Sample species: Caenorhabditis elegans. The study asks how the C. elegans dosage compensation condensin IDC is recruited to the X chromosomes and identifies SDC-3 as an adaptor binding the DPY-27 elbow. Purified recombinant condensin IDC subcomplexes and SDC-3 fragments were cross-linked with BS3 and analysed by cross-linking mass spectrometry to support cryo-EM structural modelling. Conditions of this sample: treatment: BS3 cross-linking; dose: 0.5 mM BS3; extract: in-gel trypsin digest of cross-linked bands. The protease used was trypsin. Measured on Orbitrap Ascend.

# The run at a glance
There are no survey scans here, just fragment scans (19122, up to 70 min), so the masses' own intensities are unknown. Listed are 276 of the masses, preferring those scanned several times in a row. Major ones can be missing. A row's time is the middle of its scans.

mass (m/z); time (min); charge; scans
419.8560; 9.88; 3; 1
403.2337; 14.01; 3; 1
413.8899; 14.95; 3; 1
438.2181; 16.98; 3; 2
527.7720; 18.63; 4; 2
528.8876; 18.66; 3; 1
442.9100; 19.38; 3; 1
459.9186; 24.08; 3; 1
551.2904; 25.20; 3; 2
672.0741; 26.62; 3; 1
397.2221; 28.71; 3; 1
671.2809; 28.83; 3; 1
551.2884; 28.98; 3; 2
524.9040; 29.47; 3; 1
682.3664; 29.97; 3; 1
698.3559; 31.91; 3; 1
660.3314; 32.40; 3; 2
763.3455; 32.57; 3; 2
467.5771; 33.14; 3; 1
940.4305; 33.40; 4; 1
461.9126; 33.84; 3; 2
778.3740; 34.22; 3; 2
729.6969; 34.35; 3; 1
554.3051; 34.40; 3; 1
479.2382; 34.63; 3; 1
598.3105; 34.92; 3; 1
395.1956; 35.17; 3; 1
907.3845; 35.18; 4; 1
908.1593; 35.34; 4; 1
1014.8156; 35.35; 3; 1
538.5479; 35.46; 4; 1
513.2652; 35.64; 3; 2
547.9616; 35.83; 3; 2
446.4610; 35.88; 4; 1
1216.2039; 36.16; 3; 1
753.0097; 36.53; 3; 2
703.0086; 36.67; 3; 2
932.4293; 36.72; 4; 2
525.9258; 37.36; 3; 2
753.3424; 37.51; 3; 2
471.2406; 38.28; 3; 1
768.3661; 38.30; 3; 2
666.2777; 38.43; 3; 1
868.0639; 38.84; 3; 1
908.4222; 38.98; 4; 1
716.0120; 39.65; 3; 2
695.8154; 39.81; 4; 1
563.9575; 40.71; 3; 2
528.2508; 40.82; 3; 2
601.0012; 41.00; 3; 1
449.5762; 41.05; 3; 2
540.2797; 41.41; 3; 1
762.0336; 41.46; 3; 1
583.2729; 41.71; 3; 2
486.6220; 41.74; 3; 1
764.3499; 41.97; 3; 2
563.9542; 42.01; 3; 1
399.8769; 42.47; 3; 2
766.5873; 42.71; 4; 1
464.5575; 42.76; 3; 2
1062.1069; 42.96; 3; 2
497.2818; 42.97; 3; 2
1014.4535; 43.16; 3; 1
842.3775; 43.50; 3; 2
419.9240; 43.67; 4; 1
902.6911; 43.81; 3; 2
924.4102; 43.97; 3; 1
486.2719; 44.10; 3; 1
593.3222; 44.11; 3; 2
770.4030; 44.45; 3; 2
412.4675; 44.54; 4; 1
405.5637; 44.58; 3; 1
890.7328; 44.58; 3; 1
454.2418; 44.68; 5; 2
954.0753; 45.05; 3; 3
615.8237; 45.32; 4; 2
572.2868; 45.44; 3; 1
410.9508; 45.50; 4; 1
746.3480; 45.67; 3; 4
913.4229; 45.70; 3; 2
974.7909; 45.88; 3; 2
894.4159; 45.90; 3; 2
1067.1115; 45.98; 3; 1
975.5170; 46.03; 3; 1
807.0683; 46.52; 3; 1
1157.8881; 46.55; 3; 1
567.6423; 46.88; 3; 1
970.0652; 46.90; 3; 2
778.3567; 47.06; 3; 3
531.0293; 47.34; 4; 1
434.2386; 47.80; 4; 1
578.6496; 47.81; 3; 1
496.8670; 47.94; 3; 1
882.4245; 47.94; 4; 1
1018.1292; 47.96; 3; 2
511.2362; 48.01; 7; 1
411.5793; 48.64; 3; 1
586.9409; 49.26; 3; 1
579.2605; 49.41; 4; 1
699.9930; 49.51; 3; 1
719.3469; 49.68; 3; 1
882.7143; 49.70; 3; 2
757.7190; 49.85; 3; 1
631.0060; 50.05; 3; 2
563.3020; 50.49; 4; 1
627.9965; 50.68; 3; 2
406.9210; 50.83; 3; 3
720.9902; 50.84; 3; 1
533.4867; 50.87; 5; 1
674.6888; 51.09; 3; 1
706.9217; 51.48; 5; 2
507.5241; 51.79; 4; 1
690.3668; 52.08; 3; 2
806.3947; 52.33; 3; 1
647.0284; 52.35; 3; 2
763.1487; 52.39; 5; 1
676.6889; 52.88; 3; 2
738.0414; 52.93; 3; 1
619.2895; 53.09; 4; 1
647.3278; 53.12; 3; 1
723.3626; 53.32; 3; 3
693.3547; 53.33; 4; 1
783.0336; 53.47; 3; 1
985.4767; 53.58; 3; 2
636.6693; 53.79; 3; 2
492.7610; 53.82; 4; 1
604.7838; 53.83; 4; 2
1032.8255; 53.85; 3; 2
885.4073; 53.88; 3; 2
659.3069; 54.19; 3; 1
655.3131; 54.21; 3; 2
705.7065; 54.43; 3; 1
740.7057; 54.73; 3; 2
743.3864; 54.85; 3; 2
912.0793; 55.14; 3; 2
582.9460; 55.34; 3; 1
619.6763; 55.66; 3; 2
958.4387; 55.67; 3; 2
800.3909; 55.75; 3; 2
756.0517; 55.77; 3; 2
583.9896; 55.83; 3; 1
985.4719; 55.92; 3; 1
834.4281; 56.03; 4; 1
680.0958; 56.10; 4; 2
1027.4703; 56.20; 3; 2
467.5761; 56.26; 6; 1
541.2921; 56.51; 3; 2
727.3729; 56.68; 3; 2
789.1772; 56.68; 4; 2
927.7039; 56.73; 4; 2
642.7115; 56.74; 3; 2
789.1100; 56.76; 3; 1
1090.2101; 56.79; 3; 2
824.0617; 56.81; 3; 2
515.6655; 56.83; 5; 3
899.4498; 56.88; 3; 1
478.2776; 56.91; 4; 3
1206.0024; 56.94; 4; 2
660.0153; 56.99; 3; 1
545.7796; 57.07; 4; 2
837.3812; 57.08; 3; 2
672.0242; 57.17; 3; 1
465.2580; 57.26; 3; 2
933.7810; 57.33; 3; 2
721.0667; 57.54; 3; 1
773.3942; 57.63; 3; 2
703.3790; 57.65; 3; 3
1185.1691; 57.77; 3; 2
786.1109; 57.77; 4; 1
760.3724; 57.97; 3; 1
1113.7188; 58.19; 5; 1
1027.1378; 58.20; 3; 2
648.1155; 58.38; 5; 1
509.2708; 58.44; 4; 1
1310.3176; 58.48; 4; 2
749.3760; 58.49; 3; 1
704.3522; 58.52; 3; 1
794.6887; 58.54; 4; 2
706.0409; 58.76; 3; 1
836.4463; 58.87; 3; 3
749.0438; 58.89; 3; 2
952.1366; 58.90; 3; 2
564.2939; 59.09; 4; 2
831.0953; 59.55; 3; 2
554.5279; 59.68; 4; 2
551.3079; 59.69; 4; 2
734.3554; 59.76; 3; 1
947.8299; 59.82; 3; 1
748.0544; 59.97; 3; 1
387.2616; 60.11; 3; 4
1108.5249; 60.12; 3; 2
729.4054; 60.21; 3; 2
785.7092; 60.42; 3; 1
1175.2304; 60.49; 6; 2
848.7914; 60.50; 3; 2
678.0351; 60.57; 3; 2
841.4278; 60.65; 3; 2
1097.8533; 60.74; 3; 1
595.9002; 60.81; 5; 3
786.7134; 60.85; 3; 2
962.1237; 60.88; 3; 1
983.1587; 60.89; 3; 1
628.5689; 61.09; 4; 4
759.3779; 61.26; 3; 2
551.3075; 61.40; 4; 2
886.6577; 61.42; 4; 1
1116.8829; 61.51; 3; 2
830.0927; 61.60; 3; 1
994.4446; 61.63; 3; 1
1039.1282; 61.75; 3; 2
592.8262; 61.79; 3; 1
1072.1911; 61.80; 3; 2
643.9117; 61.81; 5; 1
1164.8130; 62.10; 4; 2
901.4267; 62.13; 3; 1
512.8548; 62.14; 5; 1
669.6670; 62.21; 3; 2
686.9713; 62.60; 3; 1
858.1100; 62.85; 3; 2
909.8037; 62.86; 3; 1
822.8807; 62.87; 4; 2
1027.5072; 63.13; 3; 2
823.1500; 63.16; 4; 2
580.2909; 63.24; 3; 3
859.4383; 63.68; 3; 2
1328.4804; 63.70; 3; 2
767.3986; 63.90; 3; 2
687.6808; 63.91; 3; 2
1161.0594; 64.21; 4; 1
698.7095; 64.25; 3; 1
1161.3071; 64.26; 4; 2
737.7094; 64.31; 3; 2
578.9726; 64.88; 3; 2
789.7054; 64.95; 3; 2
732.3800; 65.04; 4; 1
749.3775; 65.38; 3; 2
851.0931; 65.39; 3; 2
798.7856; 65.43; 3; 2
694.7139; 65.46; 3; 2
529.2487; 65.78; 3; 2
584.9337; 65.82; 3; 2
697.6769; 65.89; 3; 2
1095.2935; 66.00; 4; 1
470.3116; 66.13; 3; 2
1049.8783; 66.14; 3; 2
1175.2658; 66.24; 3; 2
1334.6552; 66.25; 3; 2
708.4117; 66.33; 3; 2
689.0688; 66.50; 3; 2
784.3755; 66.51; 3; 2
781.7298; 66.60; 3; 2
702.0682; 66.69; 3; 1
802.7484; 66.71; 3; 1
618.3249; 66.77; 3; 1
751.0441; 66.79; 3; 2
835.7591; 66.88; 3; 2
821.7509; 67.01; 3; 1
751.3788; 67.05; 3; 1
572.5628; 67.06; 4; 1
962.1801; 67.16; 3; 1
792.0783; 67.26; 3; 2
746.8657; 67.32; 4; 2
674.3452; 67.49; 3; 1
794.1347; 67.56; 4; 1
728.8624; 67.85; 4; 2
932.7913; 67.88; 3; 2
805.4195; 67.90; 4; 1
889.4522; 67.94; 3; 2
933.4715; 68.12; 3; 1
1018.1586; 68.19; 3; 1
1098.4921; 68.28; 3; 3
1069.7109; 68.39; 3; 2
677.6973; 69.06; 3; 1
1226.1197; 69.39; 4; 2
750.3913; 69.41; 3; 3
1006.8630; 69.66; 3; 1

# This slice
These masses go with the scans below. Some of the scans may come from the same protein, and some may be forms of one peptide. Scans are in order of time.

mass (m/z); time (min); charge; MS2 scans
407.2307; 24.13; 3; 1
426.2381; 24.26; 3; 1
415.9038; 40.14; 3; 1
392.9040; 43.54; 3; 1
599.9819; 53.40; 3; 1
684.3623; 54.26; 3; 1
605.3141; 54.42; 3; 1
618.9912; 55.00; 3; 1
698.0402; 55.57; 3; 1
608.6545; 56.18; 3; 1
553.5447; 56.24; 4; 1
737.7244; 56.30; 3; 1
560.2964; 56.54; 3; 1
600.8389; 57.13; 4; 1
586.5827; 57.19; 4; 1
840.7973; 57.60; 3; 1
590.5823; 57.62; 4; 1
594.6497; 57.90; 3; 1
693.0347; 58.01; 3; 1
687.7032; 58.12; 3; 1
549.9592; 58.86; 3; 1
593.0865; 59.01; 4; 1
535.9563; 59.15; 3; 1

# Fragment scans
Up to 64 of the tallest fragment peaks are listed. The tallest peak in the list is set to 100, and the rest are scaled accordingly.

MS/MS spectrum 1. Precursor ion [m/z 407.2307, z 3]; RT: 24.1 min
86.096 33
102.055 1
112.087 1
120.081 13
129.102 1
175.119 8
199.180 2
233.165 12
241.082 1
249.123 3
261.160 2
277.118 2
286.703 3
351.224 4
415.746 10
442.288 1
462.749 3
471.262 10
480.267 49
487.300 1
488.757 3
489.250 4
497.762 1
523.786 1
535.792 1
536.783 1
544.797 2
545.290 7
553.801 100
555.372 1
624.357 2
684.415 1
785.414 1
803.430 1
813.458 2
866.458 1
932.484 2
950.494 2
Fragment annotation: y1 +R 175.119; y4^2 +IKR 286.703; y5^2 +E 351.224; y6^2 +E 415.746; y7^2 +E 480.267; y8^2 +F 553.801; b2 +IF 261.160; y3-NH3 442.288; y4-NH3 555.372; y5-NH3 684.415; y6-NH3 813.458; y7-H2O^2 471.262; y8-H2O^2 544.797; y8-NH3^2 545.290; a2 233.165; internal-FE-CO 249.123; internal-FE 277.118; imm. L/I 86.096; imm. E 102.055; imm. R-NH3 112.087; imm. F 120.081
Proposed peptide: IFEEEIKRR
Match confidence: 0.99
From: Chromosome condensation protein dpy-27 (dpy-27, P48996)

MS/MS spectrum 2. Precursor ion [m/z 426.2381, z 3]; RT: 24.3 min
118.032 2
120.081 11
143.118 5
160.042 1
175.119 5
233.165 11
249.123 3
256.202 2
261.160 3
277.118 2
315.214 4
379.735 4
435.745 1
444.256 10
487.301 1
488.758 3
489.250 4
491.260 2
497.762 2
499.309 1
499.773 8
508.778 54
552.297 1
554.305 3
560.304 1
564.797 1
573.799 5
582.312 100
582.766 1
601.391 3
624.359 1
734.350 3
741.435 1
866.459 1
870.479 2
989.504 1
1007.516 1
Against scan 1, the neutral mass is about 57.02 Da heavier. Recurring here: that scan's b2 and y1. Moved by the same mass, divided by the ion's charge: that scan's y4^2 to 315.214, y5^2 to 379.735, y6^2 to 444.256, y7^2 to 508.778, y8^2 to 582.312.
Fragment annotation: y1 +R 175.119; y4^2 +IK(cam)R 315.214; y5^2 +E 379.735; y6^2 +E 444.256; y7^2 +E 508.778; y8^2 +F 582.312; b2 +IF 261.160; y3-NH3 499.309; y5-NH3 741.435; y6-NH3 870.479; y6-NH3^2 435.745; y7-H2O^2 499.773; y8-NH3^2 573.799; a2 233.165; internal-FE-CO 249.123; internal-FE 277.118; imm. F 120.081
Proposed peptide: IFEEEIK(cam)RR
Match confidence: 0.70
From: Chromosome condensation protein dpy-27 (dpy-27, P48996), if the peptide is right

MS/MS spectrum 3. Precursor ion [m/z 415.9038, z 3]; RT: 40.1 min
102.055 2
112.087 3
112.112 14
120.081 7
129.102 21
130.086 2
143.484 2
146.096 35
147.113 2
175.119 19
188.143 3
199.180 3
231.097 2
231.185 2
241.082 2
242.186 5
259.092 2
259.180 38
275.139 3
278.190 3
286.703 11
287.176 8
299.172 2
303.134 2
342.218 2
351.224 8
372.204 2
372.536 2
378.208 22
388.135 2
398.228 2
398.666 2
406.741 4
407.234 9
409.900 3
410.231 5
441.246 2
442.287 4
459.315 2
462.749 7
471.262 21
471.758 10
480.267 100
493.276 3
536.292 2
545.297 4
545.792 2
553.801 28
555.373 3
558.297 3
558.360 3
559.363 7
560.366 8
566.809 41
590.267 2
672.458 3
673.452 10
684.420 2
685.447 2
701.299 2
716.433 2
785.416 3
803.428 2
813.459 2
Relative to scan 1, this peptide measures about 26.02 Da heavier. Shared peaks include that scan's y1, y4^2, y5^2, y7^2 and y8^2. Shifted by that mass: scan 1's b2 to 287.176.
Fragment annotation: y1 +R 175.119; y3 +KR 459.315; y4^2 +I 286.703; y5^2 +E 351.224; y7^2 +EE 480.267; y8^2 +F 553.801; b2 +(+26)-IF 287.176; b8^2 536.292; y3-NH3 442.287; y4-NH3 555.373; y4-NH3^2 278.190; y5-NH3 684.420; y5-H2O^2 342.218; y6-NH3 813.459; y6-H2O^2 406.741; y6-NH3^2 407.234; y7-H2O^2 471.262; y7-NH3^2 471.758; a1 112.112; a2 259.180; prec-H2O^3 409.900; prec-NH3^3 410.231; internal-EE-CO 231.097; internal-EE-H2O 241.082; internal-IK 242.186; internal-EE 259.092; internal-EEE 388.135; imm. E 102.055; imm. R-NH3 112.087; imm. F 120.081
Proposed peptide: (+26)-IFEEEIKRR
Match confidence: 0.90
From: Chromosome condensation protein dpy-27 (dpy-27, P48996)

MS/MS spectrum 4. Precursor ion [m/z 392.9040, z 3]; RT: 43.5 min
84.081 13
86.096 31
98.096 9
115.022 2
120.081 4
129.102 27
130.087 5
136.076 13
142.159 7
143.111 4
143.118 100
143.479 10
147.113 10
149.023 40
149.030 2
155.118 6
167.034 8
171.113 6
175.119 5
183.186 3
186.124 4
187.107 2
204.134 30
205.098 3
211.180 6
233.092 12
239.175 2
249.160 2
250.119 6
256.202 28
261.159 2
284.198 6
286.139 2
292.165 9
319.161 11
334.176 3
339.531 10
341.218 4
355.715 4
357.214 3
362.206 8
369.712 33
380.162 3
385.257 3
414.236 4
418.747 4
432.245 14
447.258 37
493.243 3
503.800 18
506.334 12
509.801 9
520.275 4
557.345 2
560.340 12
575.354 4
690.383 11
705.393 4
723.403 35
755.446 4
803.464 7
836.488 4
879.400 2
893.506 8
Fragment annotation: y1 +K 147.113; y2 +G 204.134; y3 +D 319.161; y4 +I 432.245; y5 +K 560.340; y6 +Y 723.403; y6^2 362.206; y7 +I 836.488; y7^2 418.747; y8 +G 893.506; y8^2 447.258; y9^2 +L 503.800; b1 +(cam)-L 171.113; b2 +L 284.198; b3 +G 341.218; y1-H2O 129.102; y1-NH3 130.087; y2-H2O 186.124; y2-NH3 187.107; y4-H2O 414.236; y6-H2O 705.393; a1 143.118; a2 256.202; internal-IDG 286.139; internal-YK 292.165; internal-GIY 334.176; internal-KID 357.214; internal-YKID 520.275; imm. K-NH3 84.081; imm. L/I 86.096; imm. Y 136.076
Proposed peptide: (cam)-LLGIYKIDGK
Match confidence: 0.85
From: Chromosome condensation protein dpy-27 (dpy-27, P48996)

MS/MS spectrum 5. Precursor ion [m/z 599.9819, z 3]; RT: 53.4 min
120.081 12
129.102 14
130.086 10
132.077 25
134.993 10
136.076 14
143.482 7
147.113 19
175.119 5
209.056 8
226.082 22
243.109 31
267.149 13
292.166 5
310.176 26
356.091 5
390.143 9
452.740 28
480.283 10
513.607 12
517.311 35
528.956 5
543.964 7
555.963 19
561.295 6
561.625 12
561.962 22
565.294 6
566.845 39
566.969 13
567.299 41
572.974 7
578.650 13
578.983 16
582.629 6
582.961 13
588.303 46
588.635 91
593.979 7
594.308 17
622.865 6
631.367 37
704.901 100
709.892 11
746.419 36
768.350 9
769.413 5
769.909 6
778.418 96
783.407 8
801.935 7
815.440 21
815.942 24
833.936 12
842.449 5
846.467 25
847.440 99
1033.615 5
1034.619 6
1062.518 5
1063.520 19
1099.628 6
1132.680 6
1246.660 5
Fragment annotation: y1 +K 147.113; y2 +Y 310.176; y4 +GI 480.283; y9 1033.615; y9^2 517.311; y10 +V 1132.680; y10^2 566.845; y11^2 +E 631.367; y12^2 +F 704.901; y13^2 +M(ox) 778.418; y14^2 +Q 842.449; b2 +NQ 243.109; b3 +M(ox) 390.143; y1-H2O 129.102; y1-NH3 130.086; y2-H2O 292.166; y13-CH4SO^2 746.419; y13-H2O^2 769.413; y13-NH3^2 769.909; y14-NH3^2 833.936; b2-NH3 226.082; prec-CH4SO^3 578.650; prec-H2O^3 593.979; prec-NH3^3 594.308; imm. F 120.081; imm. Y 136.076; prec-CH4SO^3 isotope 578.983; y9 isotope 1034.619
Proposed peptide: NQM(ox)FEVGNRLLGIYK
Match confidence: 0.99
From: Chromosome condensation protein dpy-27 (dpy-27, P48996)

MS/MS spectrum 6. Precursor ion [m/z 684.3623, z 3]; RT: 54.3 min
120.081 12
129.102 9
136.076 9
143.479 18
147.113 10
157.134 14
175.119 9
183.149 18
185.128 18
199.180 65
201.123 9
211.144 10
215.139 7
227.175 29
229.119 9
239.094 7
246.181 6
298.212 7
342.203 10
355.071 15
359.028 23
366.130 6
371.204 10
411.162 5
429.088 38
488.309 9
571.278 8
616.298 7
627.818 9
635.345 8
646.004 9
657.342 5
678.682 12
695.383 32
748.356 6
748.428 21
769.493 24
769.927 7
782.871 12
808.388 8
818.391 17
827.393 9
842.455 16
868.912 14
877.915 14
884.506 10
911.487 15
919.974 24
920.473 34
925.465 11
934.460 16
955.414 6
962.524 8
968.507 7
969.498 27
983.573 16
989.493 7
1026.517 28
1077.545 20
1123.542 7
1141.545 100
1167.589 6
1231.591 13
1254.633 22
Fragment annotation: y1 +K 147.113; y4 +VEI 488.309; y7 +PIA 769.493; y8 +D 884.506; y9 +V 983.573; y17^2 969.498; b2 +ID 229.119; b10 1167.589; y1-H2O 129.102; a2 201.123; prec-NH3^3 678.682; imm. Y 136.076
Proposed peptide: IDGKTYNIM(diox)VDPIAVEIK
Match confidence: 0.35
From: Chromosome condensation protein dpy-27 (dpy-27, P48996), if the peptide is right

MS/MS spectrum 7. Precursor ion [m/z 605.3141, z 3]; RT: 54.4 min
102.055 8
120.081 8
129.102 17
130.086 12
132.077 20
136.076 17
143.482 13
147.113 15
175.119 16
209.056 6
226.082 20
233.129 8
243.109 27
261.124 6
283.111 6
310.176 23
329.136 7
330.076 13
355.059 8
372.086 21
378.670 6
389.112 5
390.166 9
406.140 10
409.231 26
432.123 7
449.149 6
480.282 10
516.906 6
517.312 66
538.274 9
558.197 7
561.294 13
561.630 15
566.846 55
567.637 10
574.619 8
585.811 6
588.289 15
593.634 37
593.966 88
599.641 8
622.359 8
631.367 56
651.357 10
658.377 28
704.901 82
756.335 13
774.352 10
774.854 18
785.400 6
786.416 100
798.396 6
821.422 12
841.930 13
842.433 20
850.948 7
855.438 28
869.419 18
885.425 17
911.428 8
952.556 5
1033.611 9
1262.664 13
Against scan 5, the neutral mass is about 16.00 Da heavier. Recurring here: scan 5's y1, y2, y4, y9, y9^2, y10^2, y11^2 and y12^2. Shifted by that mass, divided by the ion's charge: that scan's b3 to 406.140, y13^2 to 786.416.
Fragment annotation: y1 +K 147.113; y2 +Y 310.176; y4 +GI 480.282; y9 1033.611; y9^2 517.312; y10^2 +V 566.846; y11^2 +E 631.367; y12^2 +F 704.901; y13^2 +M(diox) 786.416; b2 +NQ 243.109; b3 +M(diox) 406.140; y1-H2O 129.102; y1-NH3 130.086; y11-H2O^2 622.359; y14-NH3^2 841.930; b2-NH3 226.082; b3-NH3 389.112; prec-NH3^3 599.641; imm. E 102.055; imm. F 120.081; imm. Y 136.076; y14-NH3^2 isotope 842.433
Proposed peptide: NQM(diox)FEVGNRLLGIYK
Match confidence: 0.90
From: Chromosome condensation protein dpy-27 (dpy-27, P48996)

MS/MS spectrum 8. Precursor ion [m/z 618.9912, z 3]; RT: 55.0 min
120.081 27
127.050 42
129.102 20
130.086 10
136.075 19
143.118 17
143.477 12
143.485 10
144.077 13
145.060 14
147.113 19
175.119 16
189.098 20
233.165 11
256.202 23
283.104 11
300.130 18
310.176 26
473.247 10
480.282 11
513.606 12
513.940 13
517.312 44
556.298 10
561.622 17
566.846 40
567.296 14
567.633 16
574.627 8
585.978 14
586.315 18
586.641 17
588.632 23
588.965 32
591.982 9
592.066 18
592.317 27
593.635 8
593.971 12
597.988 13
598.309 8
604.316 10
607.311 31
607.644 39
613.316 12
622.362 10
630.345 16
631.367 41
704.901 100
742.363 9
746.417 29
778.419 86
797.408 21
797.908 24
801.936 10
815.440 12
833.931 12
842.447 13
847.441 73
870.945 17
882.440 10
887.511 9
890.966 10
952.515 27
Relative to scan 5, this peptide measures about 57.03 Da heavier. The peaks in common include scan 5's y2, y4, y9^2, y10^2, y11^2, y12^2, y13^2 and y14^2. Shifted by that mass: that scan's b2 to 300.130.
Fragment annotation: y1 +K 147.113; y2 +Y 310.176; y4 +GI 480.282; y9^2 517.312; y10^2 +V 566.846; y11^2 +E 631.367; y12^2 +F 704.901; y13^2 +M(ox) 778.419; y14^2 +Q 842.447; b2 +(cam)-NQ 300.130; y1-H2O 129.102; y1-NH3 130.086; y11-H2O^2 622.362; y13-CH4SO^2 746.417; y14-NH3^2 833.931; b2-NH3 283.104; a1 144.077; prec-NH3^3 613.316; imm. F 120.081; imm. Y 136.075
Proposed peptide: (cam)-NQM(ox)FEVGNRLLGIYK
Match confidence: 0.60
From: Chromosome condensation protein dpy-27 (dpy-27, P48996), if the peptide is right

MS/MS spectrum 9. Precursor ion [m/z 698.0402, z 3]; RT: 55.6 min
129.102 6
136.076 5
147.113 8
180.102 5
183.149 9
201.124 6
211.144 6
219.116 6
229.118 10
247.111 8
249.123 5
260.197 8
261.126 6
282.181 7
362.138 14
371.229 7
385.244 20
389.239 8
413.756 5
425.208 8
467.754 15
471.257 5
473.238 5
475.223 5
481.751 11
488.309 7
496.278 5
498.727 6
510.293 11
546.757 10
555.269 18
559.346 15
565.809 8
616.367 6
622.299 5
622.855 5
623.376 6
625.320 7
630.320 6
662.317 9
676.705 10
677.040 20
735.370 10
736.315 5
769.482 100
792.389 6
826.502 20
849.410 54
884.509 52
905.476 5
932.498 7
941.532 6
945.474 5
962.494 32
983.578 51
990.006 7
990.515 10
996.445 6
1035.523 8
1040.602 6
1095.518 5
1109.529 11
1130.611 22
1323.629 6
Fragment annotation: y1 +K 147.113; y2 +I 260.197; y3 +E 389.239; y4 +V 488.309; y5 +A 559.346; y7 +PI 769.482; y7^2 385.244; y8 +D 884.509; y9 +V 983.578; y10 +M(ox) 1130.611; y10^2 565.809; y16^2 932.498; y17^2 +D 990.006; b2 +ID 229.118; b4 +GK(cam) 471.257; b6 +TY 735.370; b7 +N 849.410; b7^2 425.208; b8 +I 962.494; b8^2 481.751; b9 +M(ox) 1109.529; b9^2 555.269; b11 +VD 1323.629; b11^2 662.317; y1-H2O 129.102; y3-H2O 371.229; b8-NH3 945.474; b8-NH3^2 473.238; b9-NH3^2 546.757; a2 201.124; prec-CH4SO^3 676.705; internal-PI-CO 183.149; internal-PI 211.144; internal-M(ox)V-CO 219.116; internal-M(ox)V 247.111; internal-IM(ox) 261.126; internal-PIA 282.181; internal-M(ox)VD 362.138; internal-IM(ox)VD 475.223; internal-PIAVE 510.293; internal-PIAVEI 623.376; imm. Y 136.076; prec-CH4SO^3 isotope 677.040; y17^2 isotope 990.515
Proposed peptide: IDGK(cam)TYNIM(ox)VDPIAVEIK
Match confidence: 0.70
From: Chromosome condensation protein dpy-27 (dpy-27, P48996), if the peptide is right

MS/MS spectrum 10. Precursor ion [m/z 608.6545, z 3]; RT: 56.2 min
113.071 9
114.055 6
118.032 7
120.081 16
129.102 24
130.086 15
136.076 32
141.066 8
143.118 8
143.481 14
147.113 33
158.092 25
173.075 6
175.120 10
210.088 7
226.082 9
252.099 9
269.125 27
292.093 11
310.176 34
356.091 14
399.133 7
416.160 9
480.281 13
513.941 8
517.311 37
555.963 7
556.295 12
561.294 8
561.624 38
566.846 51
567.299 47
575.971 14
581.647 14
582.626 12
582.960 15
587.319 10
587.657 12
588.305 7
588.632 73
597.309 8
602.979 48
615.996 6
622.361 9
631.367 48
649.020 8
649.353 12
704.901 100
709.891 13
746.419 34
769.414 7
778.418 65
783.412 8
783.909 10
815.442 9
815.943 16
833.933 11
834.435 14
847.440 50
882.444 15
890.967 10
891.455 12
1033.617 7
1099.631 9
Relative to scan 5, the neutral mass is about 26.02 Da heavier. Shared peaks include that scan's y2, y4, y9, y9^2, y10^2, y11^2, y12^2 and y13^2. Moved by the same mass: scan 5's b2 to 269.125, b3 to 416.160.
Fragment annotation: y1 +K 147.113; y2 +Y 310.176; y4 +GI 480.281; y9 1033.617; y9^2 517.311; y10^2 +V 566.846; y11^2 +E 631.367; y12^2 +F 704.901; y13^2 +M(ox) 778.418; b1 +(+26)-N 141.066; b2 +Q 269.125; b3 +M(ox) 416.160; y1-H2O 129.102; y1-NH3 130.086; y11-H2O^2 622.361; y13-CH4SO^2 746.419; y13-H2O^2 769.414; y14-NH3^2 833.933; b2-NH3 252.099; b3-NH3 399.133; a1 113.071; prec-CH4SO^3 587.319; prec-NH3^3 602.979; imm. F 120.081; imm. Y 136.076; prec-CH4SO^3 isotope 587.657; y14-NH3^2 isotope 834.435
Proposed peptide: (+26)-NQM(ox)FEVGNRLLGIYK
Match confidence: 0.65
From: Chromosome condensation protein dpy-27 (dpy-27, P48996), if the peptide is right

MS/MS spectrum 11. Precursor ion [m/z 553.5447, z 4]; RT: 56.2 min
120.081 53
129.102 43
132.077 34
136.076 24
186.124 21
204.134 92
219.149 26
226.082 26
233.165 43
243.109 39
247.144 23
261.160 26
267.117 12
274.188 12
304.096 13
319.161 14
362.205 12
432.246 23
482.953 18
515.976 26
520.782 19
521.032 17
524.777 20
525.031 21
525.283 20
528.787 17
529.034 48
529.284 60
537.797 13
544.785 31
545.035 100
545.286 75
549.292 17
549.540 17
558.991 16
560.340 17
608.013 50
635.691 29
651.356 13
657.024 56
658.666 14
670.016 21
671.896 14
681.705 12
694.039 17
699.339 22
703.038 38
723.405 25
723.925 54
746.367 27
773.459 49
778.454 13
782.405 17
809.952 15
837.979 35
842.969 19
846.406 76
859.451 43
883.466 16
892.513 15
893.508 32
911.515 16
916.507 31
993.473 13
Against scan 5, this peptide measures about 413.23 Da heavier. The peaks in common include that scan's b2. Moved by the same mass, divided by the ion's charge: scan 5's y1 to 560.340 (y5 here), y2 to 723.405 (y6 here), y4 to 893.508 (y8 here), y9^2 to 723.925 (y13^2 here), y10^2 to 773.459 (y14^2 here).
Fragment annotation: y2 +GK 204.134; y3 +D 319.161; y4 +I 432.246; y5 +K 560.340; y6 +Y 723.405; y6^2 362.205; y8 +GI 893.508; y13^2 723.925; y13^3 482.953; y14^2 +V 773.459; y14^3 515.976; y15^2 +E 837.979; y15^3 558.991; y16^2 +F 911.515; y16^3 608.013; y17^3 +M(ox) 657.024; y18^4 +Q 525.031; b2 +NQ 243.109; b17^3 670.016; y1-H2O 129.102; y2-H2O 186.124; b2-NH3 226.082; prec-NH3^4 549.292; imm. F 120.081; imm. Y 136.076; y18^4 isotope 525.283; prec-NH3^4 isotope 549.540
Proposed peptide: NQM(ox)FEVGNRLLGIYKIDGK
Match confidence: 0.99
From: Chromosome condensation protein dpy-27 (dpy-27, P48996)

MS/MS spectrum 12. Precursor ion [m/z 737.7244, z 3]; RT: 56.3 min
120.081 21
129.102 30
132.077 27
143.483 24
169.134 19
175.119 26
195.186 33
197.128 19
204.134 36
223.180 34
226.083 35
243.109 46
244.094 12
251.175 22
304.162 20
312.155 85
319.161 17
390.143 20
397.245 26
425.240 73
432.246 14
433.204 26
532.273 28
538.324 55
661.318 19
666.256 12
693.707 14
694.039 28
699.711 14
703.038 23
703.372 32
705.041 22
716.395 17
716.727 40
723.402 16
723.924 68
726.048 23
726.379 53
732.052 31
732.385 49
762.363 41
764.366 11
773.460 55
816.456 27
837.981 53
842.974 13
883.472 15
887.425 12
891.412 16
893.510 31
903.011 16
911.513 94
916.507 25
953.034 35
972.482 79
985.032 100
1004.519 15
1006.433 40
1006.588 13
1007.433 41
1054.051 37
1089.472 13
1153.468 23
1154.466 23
Same neutral mass as scan 11, at another charge and at about the same time. Shared peaks include that scan's y3, y4, y6, y8, y13^2, y14^2, y15^2 and y16^2.
Fragment annotation: y2 +GK 204.134; y3 +D 319.161; y4 +I 432.246; y6 +YK 723.402; y8 +GI 893.510; y9 +L 1006.588; y13^2 723.924; y14^2 +V 773.460; y15^2 +E 837.981; y16^2 +F 911.513; y17^2 +M(ox) 985.032; y18^3 +Q 699.711; b2 +NQ 243.109; b3 +M(ox) 390.143; b5 +FE 666.256; b17^2 1004.519; y1-H2O 129.102; y17-CH4SO^2 953.034; b2-NH3 226.083; prec-CH4SO^3 716.395; prec-NH3^3 732.052; internal-FEVG 433.204; imm. F 120.081; prec-CH4SO^3 isotope 716.727; prec-NH3^3 isotope 732.385
Proposed peptide: NQM(ox)FEVGNRLLGIYKIDGK
Match confidence: 0.99
From: Chromosome condensation protein dpy-27 (dpy-27, P48996)

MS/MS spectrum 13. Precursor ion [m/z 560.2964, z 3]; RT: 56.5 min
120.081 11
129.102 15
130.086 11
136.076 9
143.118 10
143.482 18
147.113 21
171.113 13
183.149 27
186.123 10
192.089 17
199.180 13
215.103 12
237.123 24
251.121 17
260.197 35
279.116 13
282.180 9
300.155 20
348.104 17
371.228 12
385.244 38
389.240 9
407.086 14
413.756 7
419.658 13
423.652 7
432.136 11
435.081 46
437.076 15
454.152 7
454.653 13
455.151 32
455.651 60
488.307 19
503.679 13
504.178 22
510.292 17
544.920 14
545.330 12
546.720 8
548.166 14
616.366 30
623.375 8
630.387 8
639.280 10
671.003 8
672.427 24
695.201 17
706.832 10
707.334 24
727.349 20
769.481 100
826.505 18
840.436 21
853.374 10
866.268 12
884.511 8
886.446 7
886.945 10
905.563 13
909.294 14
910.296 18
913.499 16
Fragment annotation: y1 +K 147.113; y2 +I 260.197; y3 +E 389.240; y4 +V 488.307; y6 +IA 672.427; y7 +P 769.481; y7^2 385.244; y8 +D 884.511; y1-H2O 129.102; y1-NH3 130.086; y3-H2O 371.228; internal-PIA 282.180; internal-AVE 300.155; internal-PIAVE 510.292; internal-PIAVEI 623.375; imm. Y 136.076
Proposed peptide: (cam)-TYNIM(ox)VDPIAVEIK
Match confidence: 0.25
Other possibilities: TYNIM(ox)VD(cam)PIAVEIK (0.10)
From: Chromosome condensation protein dpy-27 (dpy-27, P48996), if the peptide is right

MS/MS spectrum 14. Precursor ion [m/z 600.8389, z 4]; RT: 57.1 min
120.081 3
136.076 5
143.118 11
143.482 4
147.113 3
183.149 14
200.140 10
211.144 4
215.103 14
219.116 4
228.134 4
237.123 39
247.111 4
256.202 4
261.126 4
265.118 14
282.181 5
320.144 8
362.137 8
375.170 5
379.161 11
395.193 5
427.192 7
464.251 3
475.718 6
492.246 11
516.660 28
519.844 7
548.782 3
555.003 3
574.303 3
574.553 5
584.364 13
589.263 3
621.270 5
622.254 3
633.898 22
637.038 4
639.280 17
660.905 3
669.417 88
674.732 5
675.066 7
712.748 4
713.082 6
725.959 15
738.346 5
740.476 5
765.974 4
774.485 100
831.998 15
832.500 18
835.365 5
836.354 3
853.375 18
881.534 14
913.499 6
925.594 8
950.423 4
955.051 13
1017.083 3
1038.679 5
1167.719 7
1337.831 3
Fragment annotation: y1 +K 147.113; y6 740.476; y7 +K(cam) 925.594; y8 +I 1038.679; y8^2 519.844; y9 +E 1167.719; y9^2 584.364; y10^2 +V 633.898; y11 +A 1337.831; y11^2 669.417; y12^2 +I 725.959; y13^2 +P 774.485; y13^3 516.660; y14^2 +D 831.998; y14^3 555.003; y15^2 +V 881.534; y16^2 +M(ox) 955.051; y16^3 637.038; y17^3 +I 674.732; y18^3 +N 712.748; b2 +TY 265.118; b3 +N 379.161; b4 +I 492.246; b5 +M(ox) 639.280; b6 +V 738.346; b7 +D 853.375; b8 +P 950.423; y11-NH3^2 660.905; y13-NH3^2 765.974; b2-H2O 247.111; b3-NH3 362.137; b5-H2O 621.270; b5-NH3 622.254; b7-H2O 835.365; b7-NH3 836.354; a2 237.123; a4 464.251; internal-PI-CO 183.149; internal-NI-CO 200.140; internal-PI 211.144; internal-VD 215.103; internal-NI 228.134; internal-IM(ox) 261.126; internal-PIA 282.181; internal-NIM(ox) 375.170; imm. Y 136.076; y17^3 isotope 675.066; y18^3 isotope 713.082; y14^2 isotope 832.500
Proposed peptide: TYNIM(ox)VDPIAVEIK(cam)NRPILK
Match confidence: 0.90
From: Chromosome condensation protein dpy-27 (dpy-27, P48996)

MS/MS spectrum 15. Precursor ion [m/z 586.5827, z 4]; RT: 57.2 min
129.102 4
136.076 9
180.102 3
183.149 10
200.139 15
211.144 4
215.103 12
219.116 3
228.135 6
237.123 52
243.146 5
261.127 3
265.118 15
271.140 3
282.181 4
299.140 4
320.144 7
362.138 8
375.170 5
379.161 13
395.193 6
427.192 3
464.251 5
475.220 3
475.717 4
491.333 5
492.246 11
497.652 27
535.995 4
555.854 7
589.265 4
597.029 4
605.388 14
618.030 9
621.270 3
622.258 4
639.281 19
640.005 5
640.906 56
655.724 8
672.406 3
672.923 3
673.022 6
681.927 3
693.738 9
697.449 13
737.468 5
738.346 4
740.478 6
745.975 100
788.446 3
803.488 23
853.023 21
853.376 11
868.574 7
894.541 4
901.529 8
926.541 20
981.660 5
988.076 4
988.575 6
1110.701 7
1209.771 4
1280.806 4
Against scan 14, this peptide measures about 57.02 Da lighter. Shared peaks include that scan's b2, b3, b4, b5, b6, b7 and y6. Moved by the same mass, divided by the ion's charge: that scan's y7 to 868.574, y8 to 981.660, y8^2 to 491.333, y9 to 1110.701, y9^2 to 555.854.
Fragment annotation: y6 740.478; y7 +K 868.574; y8 +I 981.660; y8^2 491.333; y9 +E 1110.701; y9^2 555.854; y10 +V 1209.771; y10^2 605.388; y11 +A 1280.806; y11^2 640.906; y12^2 +I 697.449; y13^2 +P 745.975; y13^3 497.652; y14^2 +D 803.488; y14^3 535.995; y15^2 +V 853.023; y16^2 +M(ox) 926.541; y16^3 618.030; y17^3 +I 655.724; y18^3 +N 693.738; b2 +TY 265.118; b3 +N 379.161; b4 +I 492.246; b5 +M(ox) 639.281; b6 +V 738.346; b7 +D 853.376; y1-H2O 129.102; y13-NH3^2 737.468; y16-CH4SO^2 894.541; b3-NH3 362.138; b4-NH3 475.220; b5-H2O 621.270; b5-NH3 622.258; a2 237.123; a4 464.251; internal-PI-CO 183.149; internal-NI-CO 200.139; internal-PI 211.144; internal-VD 215.103; internal-NI 228.135; internal-KN 243.146; internal-IM(ox) 261.127; internal-PIA 282.181; internal-NIM(ox) 375.170; imm. Y 136.076
Proposed peptide: TYNIM(ox)VDPIAVEIKNRPILK
Match confidence: 0.99
From: Chromosome condensation protein dpy-27 (dpy-27, P48996)

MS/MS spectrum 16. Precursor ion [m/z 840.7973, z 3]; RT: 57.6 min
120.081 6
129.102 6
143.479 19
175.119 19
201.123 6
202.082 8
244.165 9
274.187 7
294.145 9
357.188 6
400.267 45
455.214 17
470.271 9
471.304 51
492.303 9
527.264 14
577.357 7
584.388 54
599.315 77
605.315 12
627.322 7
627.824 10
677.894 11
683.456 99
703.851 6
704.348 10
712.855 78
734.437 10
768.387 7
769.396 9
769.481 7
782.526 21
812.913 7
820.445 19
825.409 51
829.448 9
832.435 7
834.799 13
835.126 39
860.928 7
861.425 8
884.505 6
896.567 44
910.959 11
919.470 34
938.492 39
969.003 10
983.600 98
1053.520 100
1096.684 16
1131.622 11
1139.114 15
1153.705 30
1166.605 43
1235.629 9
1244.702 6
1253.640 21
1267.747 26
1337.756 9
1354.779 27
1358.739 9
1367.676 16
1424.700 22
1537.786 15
Fragment annotation: y1 +R 175.119; y3 +PK 400.267; y4 +A 471.304; y5 +I 584.388; y6 +V 683.456; y7 +V 782.526; y8 +N 896.567; y9 +S 983.600; y9^2 492.303; y10 +L 1096.684; y11 +G 1153.705; y11^2 577.357; y12 +N 1267.747; y13 +S 1354.779; y13^2 677.894; y14^2 +L 734.437; b3 +RAE 357.188; b4 +I 470.271; b5 +E 599.315; b7 +PE 825.409; b8 +I 938.492; b9 +D 1053.520; b9^2 527.264; b10 +L 1166.605; b11 +S 1253.640; b11^2 627.322; b12 +N 1367.676; b13 +G 1424.700; b13^2 712.855; b14 +L 1537.786; b14^2 769.396; b15^2 +S 812.913; b17^2 +NV 919.470; b18^2 +V 969.003; y13-NH3 1337.756; b11-H2O 1235.629; b13-H2O^2 703.851; b16-H2O^2 860.928; b16-NH3^2 861.425; b17-NH3^2 910.959; prec-H2O^3 834.799; prec-NH3^3 835.126; internal-LS 201.123; internal-SN 202.082; internal-PEID 455.214; b11^2 isotope 627.824; b13-H2O^2 isotope 704.348
Proposed peptide: RAEIEPEIDLSNGLSNVVIAPKR
Match confidence: 0.99
From: Chromosome condensation protein dpy-27 (dpy-27, P48996)

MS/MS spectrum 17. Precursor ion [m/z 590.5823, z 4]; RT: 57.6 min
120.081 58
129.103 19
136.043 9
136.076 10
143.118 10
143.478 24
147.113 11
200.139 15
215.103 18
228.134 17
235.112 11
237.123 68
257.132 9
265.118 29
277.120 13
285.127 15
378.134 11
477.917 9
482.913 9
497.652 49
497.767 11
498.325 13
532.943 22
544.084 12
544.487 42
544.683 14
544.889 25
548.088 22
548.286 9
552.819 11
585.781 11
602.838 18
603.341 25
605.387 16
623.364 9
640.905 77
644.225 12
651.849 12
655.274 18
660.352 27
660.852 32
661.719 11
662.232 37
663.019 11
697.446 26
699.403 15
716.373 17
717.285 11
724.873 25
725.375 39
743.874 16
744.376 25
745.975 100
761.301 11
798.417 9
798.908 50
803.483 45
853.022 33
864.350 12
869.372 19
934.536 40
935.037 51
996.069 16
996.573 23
Compared with scan 15, the neutral mass is about 16.00 Da heavier. Shared peaks include scan 15's b2, y10^2, y11^2, y12^2, y13^2, y13^3, y14^2 and y15^2. Shifted by that mass, divided by the ion's charge: scan 15's b5 to 655.274, b7 to 869.372, y16^2 to 934.536, y16^3 to 623.364.
Fragment annotation: y1 +K 147.113; y10^2 605.387; y11^2 +A 640.905; y12^2 +I 697.446; y13^2 +P 745.975; y13^3 497.652; y14^2 +D 803.483; y15^2 +V 853.022; y16^2 +M(diox) 934.536; y16^3 623.364; b2 +TY 265.118; b5 +NIM(diox) 655.274; b7 +VD 869.372; b17^3 663.019; y1-H2O 129.103; a2 237.123; internal-M(diox)VD 378.134; imm. Y 136.076; y16^2 isotope 935.037
Proposed peptide: TYNIM(diox)VDPIAVEIKNRPILK
Match confidence: 0.90
From: Chromosome condensation protein dpy-27 (dpy-27, P48996)

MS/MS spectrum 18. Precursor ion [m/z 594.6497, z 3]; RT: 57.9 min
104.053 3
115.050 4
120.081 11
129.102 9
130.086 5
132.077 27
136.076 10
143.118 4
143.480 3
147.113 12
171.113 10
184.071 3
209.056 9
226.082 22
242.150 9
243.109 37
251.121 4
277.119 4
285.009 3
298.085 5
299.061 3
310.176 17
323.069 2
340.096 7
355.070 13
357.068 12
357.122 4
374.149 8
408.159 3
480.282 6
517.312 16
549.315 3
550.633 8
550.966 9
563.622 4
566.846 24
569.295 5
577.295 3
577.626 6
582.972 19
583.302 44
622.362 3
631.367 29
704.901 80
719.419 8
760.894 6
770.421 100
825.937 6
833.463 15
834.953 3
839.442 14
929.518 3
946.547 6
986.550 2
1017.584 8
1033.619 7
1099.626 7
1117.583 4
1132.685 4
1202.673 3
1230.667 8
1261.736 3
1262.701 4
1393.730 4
Relative to scan 5, this peptide measures about 16.00 Da lighter. Recurring here: that scan's y2, y4, y9, y9^2, y10, y10^2, y11^2 and y12^2. Moved by the same mass, divided by the ion's charge: scan 5's b3 to 374.149, y13^2 to 770.421.
Fragment annotation: y1 +K 147.113; y2 +Y 310.176; y4 +GI 480.282; y9 1033.619; y9^2 517.312; y10 +V 1132.685; y10^2 566.846; y11 +E 1261.736; y11^2 631.367; y12^2 +F 704.901; y13^2 +M 770.421; b2 +NQ 243.109; b3 +M 374.149; y1-H2O 129.102; y1-NH3 130.086; y11-H2O^2 622.362; y14-NH3^2 825.937; b2-NH3 226.082; b3-NH3 357.122; internal-LG-CO 143.118; internal-LG 171.113; internal-FE 277.119; internal-MFE 408.159; imm. M 104.053; imm. F 120.081; imm. Y 136.076
Proposed peptide: NQMFEVGNRLLGIYK
Match confidence: 0.99
From: Chromosome condensation protein dpy-27 (dpy-27, P48996)

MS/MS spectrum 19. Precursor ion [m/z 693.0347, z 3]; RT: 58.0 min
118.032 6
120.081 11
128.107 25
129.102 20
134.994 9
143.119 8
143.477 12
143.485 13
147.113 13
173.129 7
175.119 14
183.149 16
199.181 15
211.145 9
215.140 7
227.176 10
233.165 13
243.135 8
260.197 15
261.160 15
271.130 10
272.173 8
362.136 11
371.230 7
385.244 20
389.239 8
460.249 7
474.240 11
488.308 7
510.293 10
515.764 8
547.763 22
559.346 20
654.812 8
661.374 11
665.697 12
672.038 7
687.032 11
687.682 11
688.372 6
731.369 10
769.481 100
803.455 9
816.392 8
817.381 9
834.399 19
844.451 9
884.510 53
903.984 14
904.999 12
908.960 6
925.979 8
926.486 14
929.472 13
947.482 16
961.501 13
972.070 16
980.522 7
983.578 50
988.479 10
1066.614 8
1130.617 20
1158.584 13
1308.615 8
Fragment annotation: y1 +K 147.113; y2 +I 260.197; y3 +E 389.239; y4 +V 488.308; y5 +A 559.346; y7 +PI 769.481; y7^2 385.244; y8 +D 884.510; y9 +V 983.578; y10 +M(ox) 1130.617; y16^2 903.984; y17^2 +D 961.501; b2 +(ac)-ID 271.130; b7 834.399; b8 +I 947.482; b8^2 474.240; b9^2 +M(ox) 547.763; b11 +VD 1308.615; b11^2 654.812; y1-H2O 129.102; y3-H2O 371.230; y10-CH4SO 1066.614; b7-H2O 816.392; b7-NH3 817.381; b8-H2O 929.472; a1 128.107; a2 243.135; prec-H2O^3 687.032; internal-PI-CO 183.149; internal-PI 211.145; internal-M(ox)VD 362.136; internal-PIAVE 510.293
Proposed peptide: (ac)-IDGKTYNIM(ox)VDPIAVEIK
Match confidence: 0.60
From: Chromosome condensation protein dpy-27 (dpy-27, P48996), if the peptide is right

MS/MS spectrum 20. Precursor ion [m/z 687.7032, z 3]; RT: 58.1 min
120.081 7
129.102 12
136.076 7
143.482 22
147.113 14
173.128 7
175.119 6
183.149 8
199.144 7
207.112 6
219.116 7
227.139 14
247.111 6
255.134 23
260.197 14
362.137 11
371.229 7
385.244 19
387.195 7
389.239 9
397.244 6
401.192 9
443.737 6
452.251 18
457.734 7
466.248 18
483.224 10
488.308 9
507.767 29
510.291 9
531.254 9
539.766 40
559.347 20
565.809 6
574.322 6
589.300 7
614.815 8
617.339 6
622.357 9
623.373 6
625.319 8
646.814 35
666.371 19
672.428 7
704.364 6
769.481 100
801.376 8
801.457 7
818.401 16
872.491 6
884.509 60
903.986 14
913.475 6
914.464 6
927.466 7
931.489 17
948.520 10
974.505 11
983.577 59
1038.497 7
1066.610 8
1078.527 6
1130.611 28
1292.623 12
Fragment annotation: nothing assigned
Proposed peptide: unassigned

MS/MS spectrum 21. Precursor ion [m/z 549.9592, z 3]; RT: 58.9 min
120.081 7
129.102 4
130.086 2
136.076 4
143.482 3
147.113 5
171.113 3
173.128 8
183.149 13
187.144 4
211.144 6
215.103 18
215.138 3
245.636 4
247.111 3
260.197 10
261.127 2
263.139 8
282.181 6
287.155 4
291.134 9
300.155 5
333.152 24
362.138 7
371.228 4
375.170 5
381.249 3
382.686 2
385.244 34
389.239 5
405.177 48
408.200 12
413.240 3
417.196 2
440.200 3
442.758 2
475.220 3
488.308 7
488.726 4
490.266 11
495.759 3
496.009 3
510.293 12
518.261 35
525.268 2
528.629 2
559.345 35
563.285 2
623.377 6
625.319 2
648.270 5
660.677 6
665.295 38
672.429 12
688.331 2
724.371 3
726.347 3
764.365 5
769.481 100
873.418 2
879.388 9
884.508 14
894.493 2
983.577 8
Fragment annotation: y1 +K 147.113; y2 +I 260.197; y3 +E 389.239; y4 +V 488.308; y5 +A 559.345; y6 +I 672.429; y7 +P 769.481; y7^2 385.244; y8 +D 884.508; y8^2 442.758; y9 +V 983.577; b2 +(+26)-TY 291.134; b3 +N 405.177; b4 +I 518.261; b5 +M(ox) 665.295; b6 +V 764.365; b7 +D 879.388; y1-H2O 129.102; y1-NH3 130.086; y3-H2O 371.228; b5-NH3 648.270; a2 263.139; a4 490.266; prec-CH4SO^3 528.629; internal-AV 171.113; internal-PI-CO 183.149; internal-PI 211.144; internal-VD 215.103; internal-M(ox)V 247.111; internal-IM(ox) 261.127; internal-PIA 282.181; internal-AVE 300.155; internal-M(ox)VD 362.138; internal-NIM(ox) 375.170; internal-PIAV 381.249; internal-IAVE 413.240; internal-IM(ox)VD 475.220; internal-PIAVE 510.293; internal-PIAVEI 623.377; imm. Y 136.076
Proposed peptide: (+26)-TYNIM(ox)VDPIAVEIK
Match confidence: 0.90
From: Chromosome condensation protein dpy-27 (dpy-27, P48996)

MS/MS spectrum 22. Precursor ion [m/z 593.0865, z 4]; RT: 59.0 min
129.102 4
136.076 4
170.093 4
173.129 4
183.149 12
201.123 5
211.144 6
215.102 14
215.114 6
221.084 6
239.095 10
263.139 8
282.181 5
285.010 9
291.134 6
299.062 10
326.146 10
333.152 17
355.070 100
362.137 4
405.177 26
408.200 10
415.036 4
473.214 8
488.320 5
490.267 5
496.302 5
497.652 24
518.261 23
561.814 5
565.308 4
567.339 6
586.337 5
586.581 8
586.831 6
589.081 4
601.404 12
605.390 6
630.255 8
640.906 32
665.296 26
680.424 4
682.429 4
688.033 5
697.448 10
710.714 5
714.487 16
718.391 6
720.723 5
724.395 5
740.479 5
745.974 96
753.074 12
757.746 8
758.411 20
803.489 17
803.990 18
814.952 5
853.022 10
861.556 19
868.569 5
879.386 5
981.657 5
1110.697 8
Against scan 15, this peptide measures about 26.02 Da heavier. The peaks in common include scan 15's y9, y10^2, y11^2, y12^2, y13^2, y13^3, y14^2 and y15^2. Shifted by that mass: scan 15's b2 to 291.134, b3 to 405.177, b4 to 518.261, b5 to 665.296, b7 to 879.386.
Fragment annotation: y6 740.479; y7 +K 868.569; y8 +I 981.657; y9 +E 1110.697; y10^2 +V 605.390; y11^2 +A 640.906; y12^2 +I 697.448; y13^2 +P 745.974; y13^3 497.652; y14^2 +D 803.489; y15^2 +V 853.022; b2 +(+26)-TY 291.134; b3 +N 405.177; b4 +I 518.261; b5 +M(ox) 665.296; b7 +VD 879.386; y1-H2O 129.102; a2 263.139; a4 490.267; internal-PI-CO 183.149; internal-PI 211.144; internal-VD 215.102; internal-PIA 282.181; internal-M(ox)VD 362.137; internal-KNRP 496.302; imm. Y 136.076; y14^2 isotope 803.990
Proposed peptide: (+26)-TYNIM(ox)VDPIAVEIKNRPILK
Match confidence: 0.85
From: Chromosome condensation protein dpy-27 (dpy-27, P48996)

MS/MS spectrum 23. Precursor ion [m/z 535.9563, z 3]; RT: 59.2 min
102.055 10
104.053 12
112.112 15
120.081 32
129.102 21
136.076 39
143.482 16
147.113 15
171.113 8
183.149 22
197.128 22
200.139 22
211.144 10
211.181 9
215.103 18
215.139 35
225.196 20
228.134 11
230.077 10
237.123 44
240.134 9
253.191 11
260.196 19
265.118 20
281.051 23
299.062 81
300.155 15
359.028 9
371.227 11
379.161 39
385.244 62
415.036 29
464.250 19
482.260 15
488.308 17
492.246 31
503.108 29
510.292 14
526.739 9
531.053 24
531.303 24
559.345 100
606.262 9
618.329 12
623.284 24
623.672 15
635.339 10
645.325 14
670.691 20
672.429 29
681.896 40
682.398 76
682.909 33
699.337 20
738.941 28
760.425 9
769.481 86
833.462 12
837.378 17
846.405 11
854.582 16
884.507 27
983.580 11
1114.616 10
Compared with scan 21, this peptide measures about 42.01 Da lighter. Recurring here: that scan's y2, y4, y5, y6, y7, y7^2, y8 and y9. Shifted by that mass: scan 21's b5 to 623.284, b7 to 837.378.
Fragment annotation: y1 +K 147.113; y2 +I 260.196; y4 +VE 488.308; y5 +A 559.345; y6 +I 672.429; y7 +P 769.481; y7^2 385.244; y8 +D 884.507; y9 +V 983.580; y10 +M 1114.616; b2 +TY 265.118; b3 +N 379.161; b4 +I 492.246; b5 +M 623.284; b7 +VD 837.378; y1-H2O 129.102; y3-H2O 371.227; b5-NH3 606.262; a2 237.123; a4 464.250; internal-AV 171.113; internal-PI-CO 183.149; internal-NI-CO 200.139; internal-PI 211.144; internal-VD 215.103; internal-NI 228.134; internal-AVE 300.155; internal-PIAVE 510.292; imm. E 102.055; imm. M 104.053; imm. Y 136.076
Proposed peptide: TYNIMVDPIAVEIK
Match confidence: 0.99
From: Chromosome condensation protein dpy-27 (dpy-27, P48996)

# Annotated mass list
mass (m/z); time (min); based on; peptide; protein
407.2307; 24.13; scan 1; IFEEEIKRR; dpy-27
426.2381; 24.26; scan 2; IFEEEIK(cam)RR (uncertain); dpy-27, if the peptide is right
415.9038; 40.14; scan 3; (+26)-IFEEEIKRR; dpy-27
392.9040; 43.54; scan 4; (cam)-LLGIYKIDGK; dpy-27
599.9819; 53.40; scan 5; NQM(ox)FEVGNRLLGIYK; dpy-27
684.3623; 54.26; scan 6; IDGKTYNIM(diox)VDPIAVEIK (only a guess); dpy-27, if the peptide is right
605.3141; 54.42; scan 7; NQM(diox)FEVGNRLLGIYK; dpy-27
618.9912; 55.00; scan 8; (cam)-NQM(ox)FEVGNRLLGIYK (uncertain); dpy-27, if the peptide is right
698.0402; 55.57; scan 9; IDGK(cam)TYNIM(ox)VDPIAVEIK (uncertain); dpy-27, if the peptide is right
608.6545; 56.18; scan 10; (+26)-NQM(ox)FEVGNRLLGIYK (uncertain); dpy-27, if the peptide is right
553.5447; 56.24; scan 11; NQM(ox)FEVGNRLLGIYKIDGK; dpy-27
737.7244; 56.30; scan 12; NQM(ox)FEVGNRLLGIYKIDGK; dpy-27
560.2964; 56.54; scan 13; (cam)-TYNIM(ox)VDPIAVEIK (only a guess); dpy-27, if the peptide is right
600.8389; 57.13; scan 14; TYNIM(ox)VDPIAVEIK(cam)NRPILK; dpy-27
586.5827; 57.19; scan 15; TYNIM(ox)VDPIAVEIKNRPILK; dpy-27
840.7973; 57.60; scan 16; RAEIEPEIDLSNGLSNVVIAPKR; dpy-27
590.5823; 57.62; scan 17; TYNIM(diox)VDPIAVEIKNRPILK; dpy-27
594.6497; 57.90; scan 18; NQMFEVGNRLLGIYK; dpy-27
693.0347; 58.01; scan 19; (ac)-IDGKTYNIM(ox)VDPIAVEIK (uncertain); dpy-27, if the peptide is right
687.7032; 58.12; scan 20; unknown; -
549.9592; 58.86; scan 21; (+26)-TYNIM(ox)VDPIAVEIK; dpy-27
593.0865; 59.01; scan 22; (+26)-TYNIM(ox)VDPIAVEIKNRPILK; dpy-27
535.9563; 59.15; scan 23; TYNIMVDPIAVEIK; dpy-27

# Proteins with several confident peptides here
- Scans 1, 3, 4, 5, 7, 11, 12, 14, 15, 16, 17, 18, 21, 22 and 23: 7 peptides of Chromosome condensation protein dpy-27 (dpy-27, P48996). These scans cover residues 1309-1356 and 1361-1383 of its 1469 residues. Scans 2, 6, 8, 9, 10, 13 and 19 may belong here too.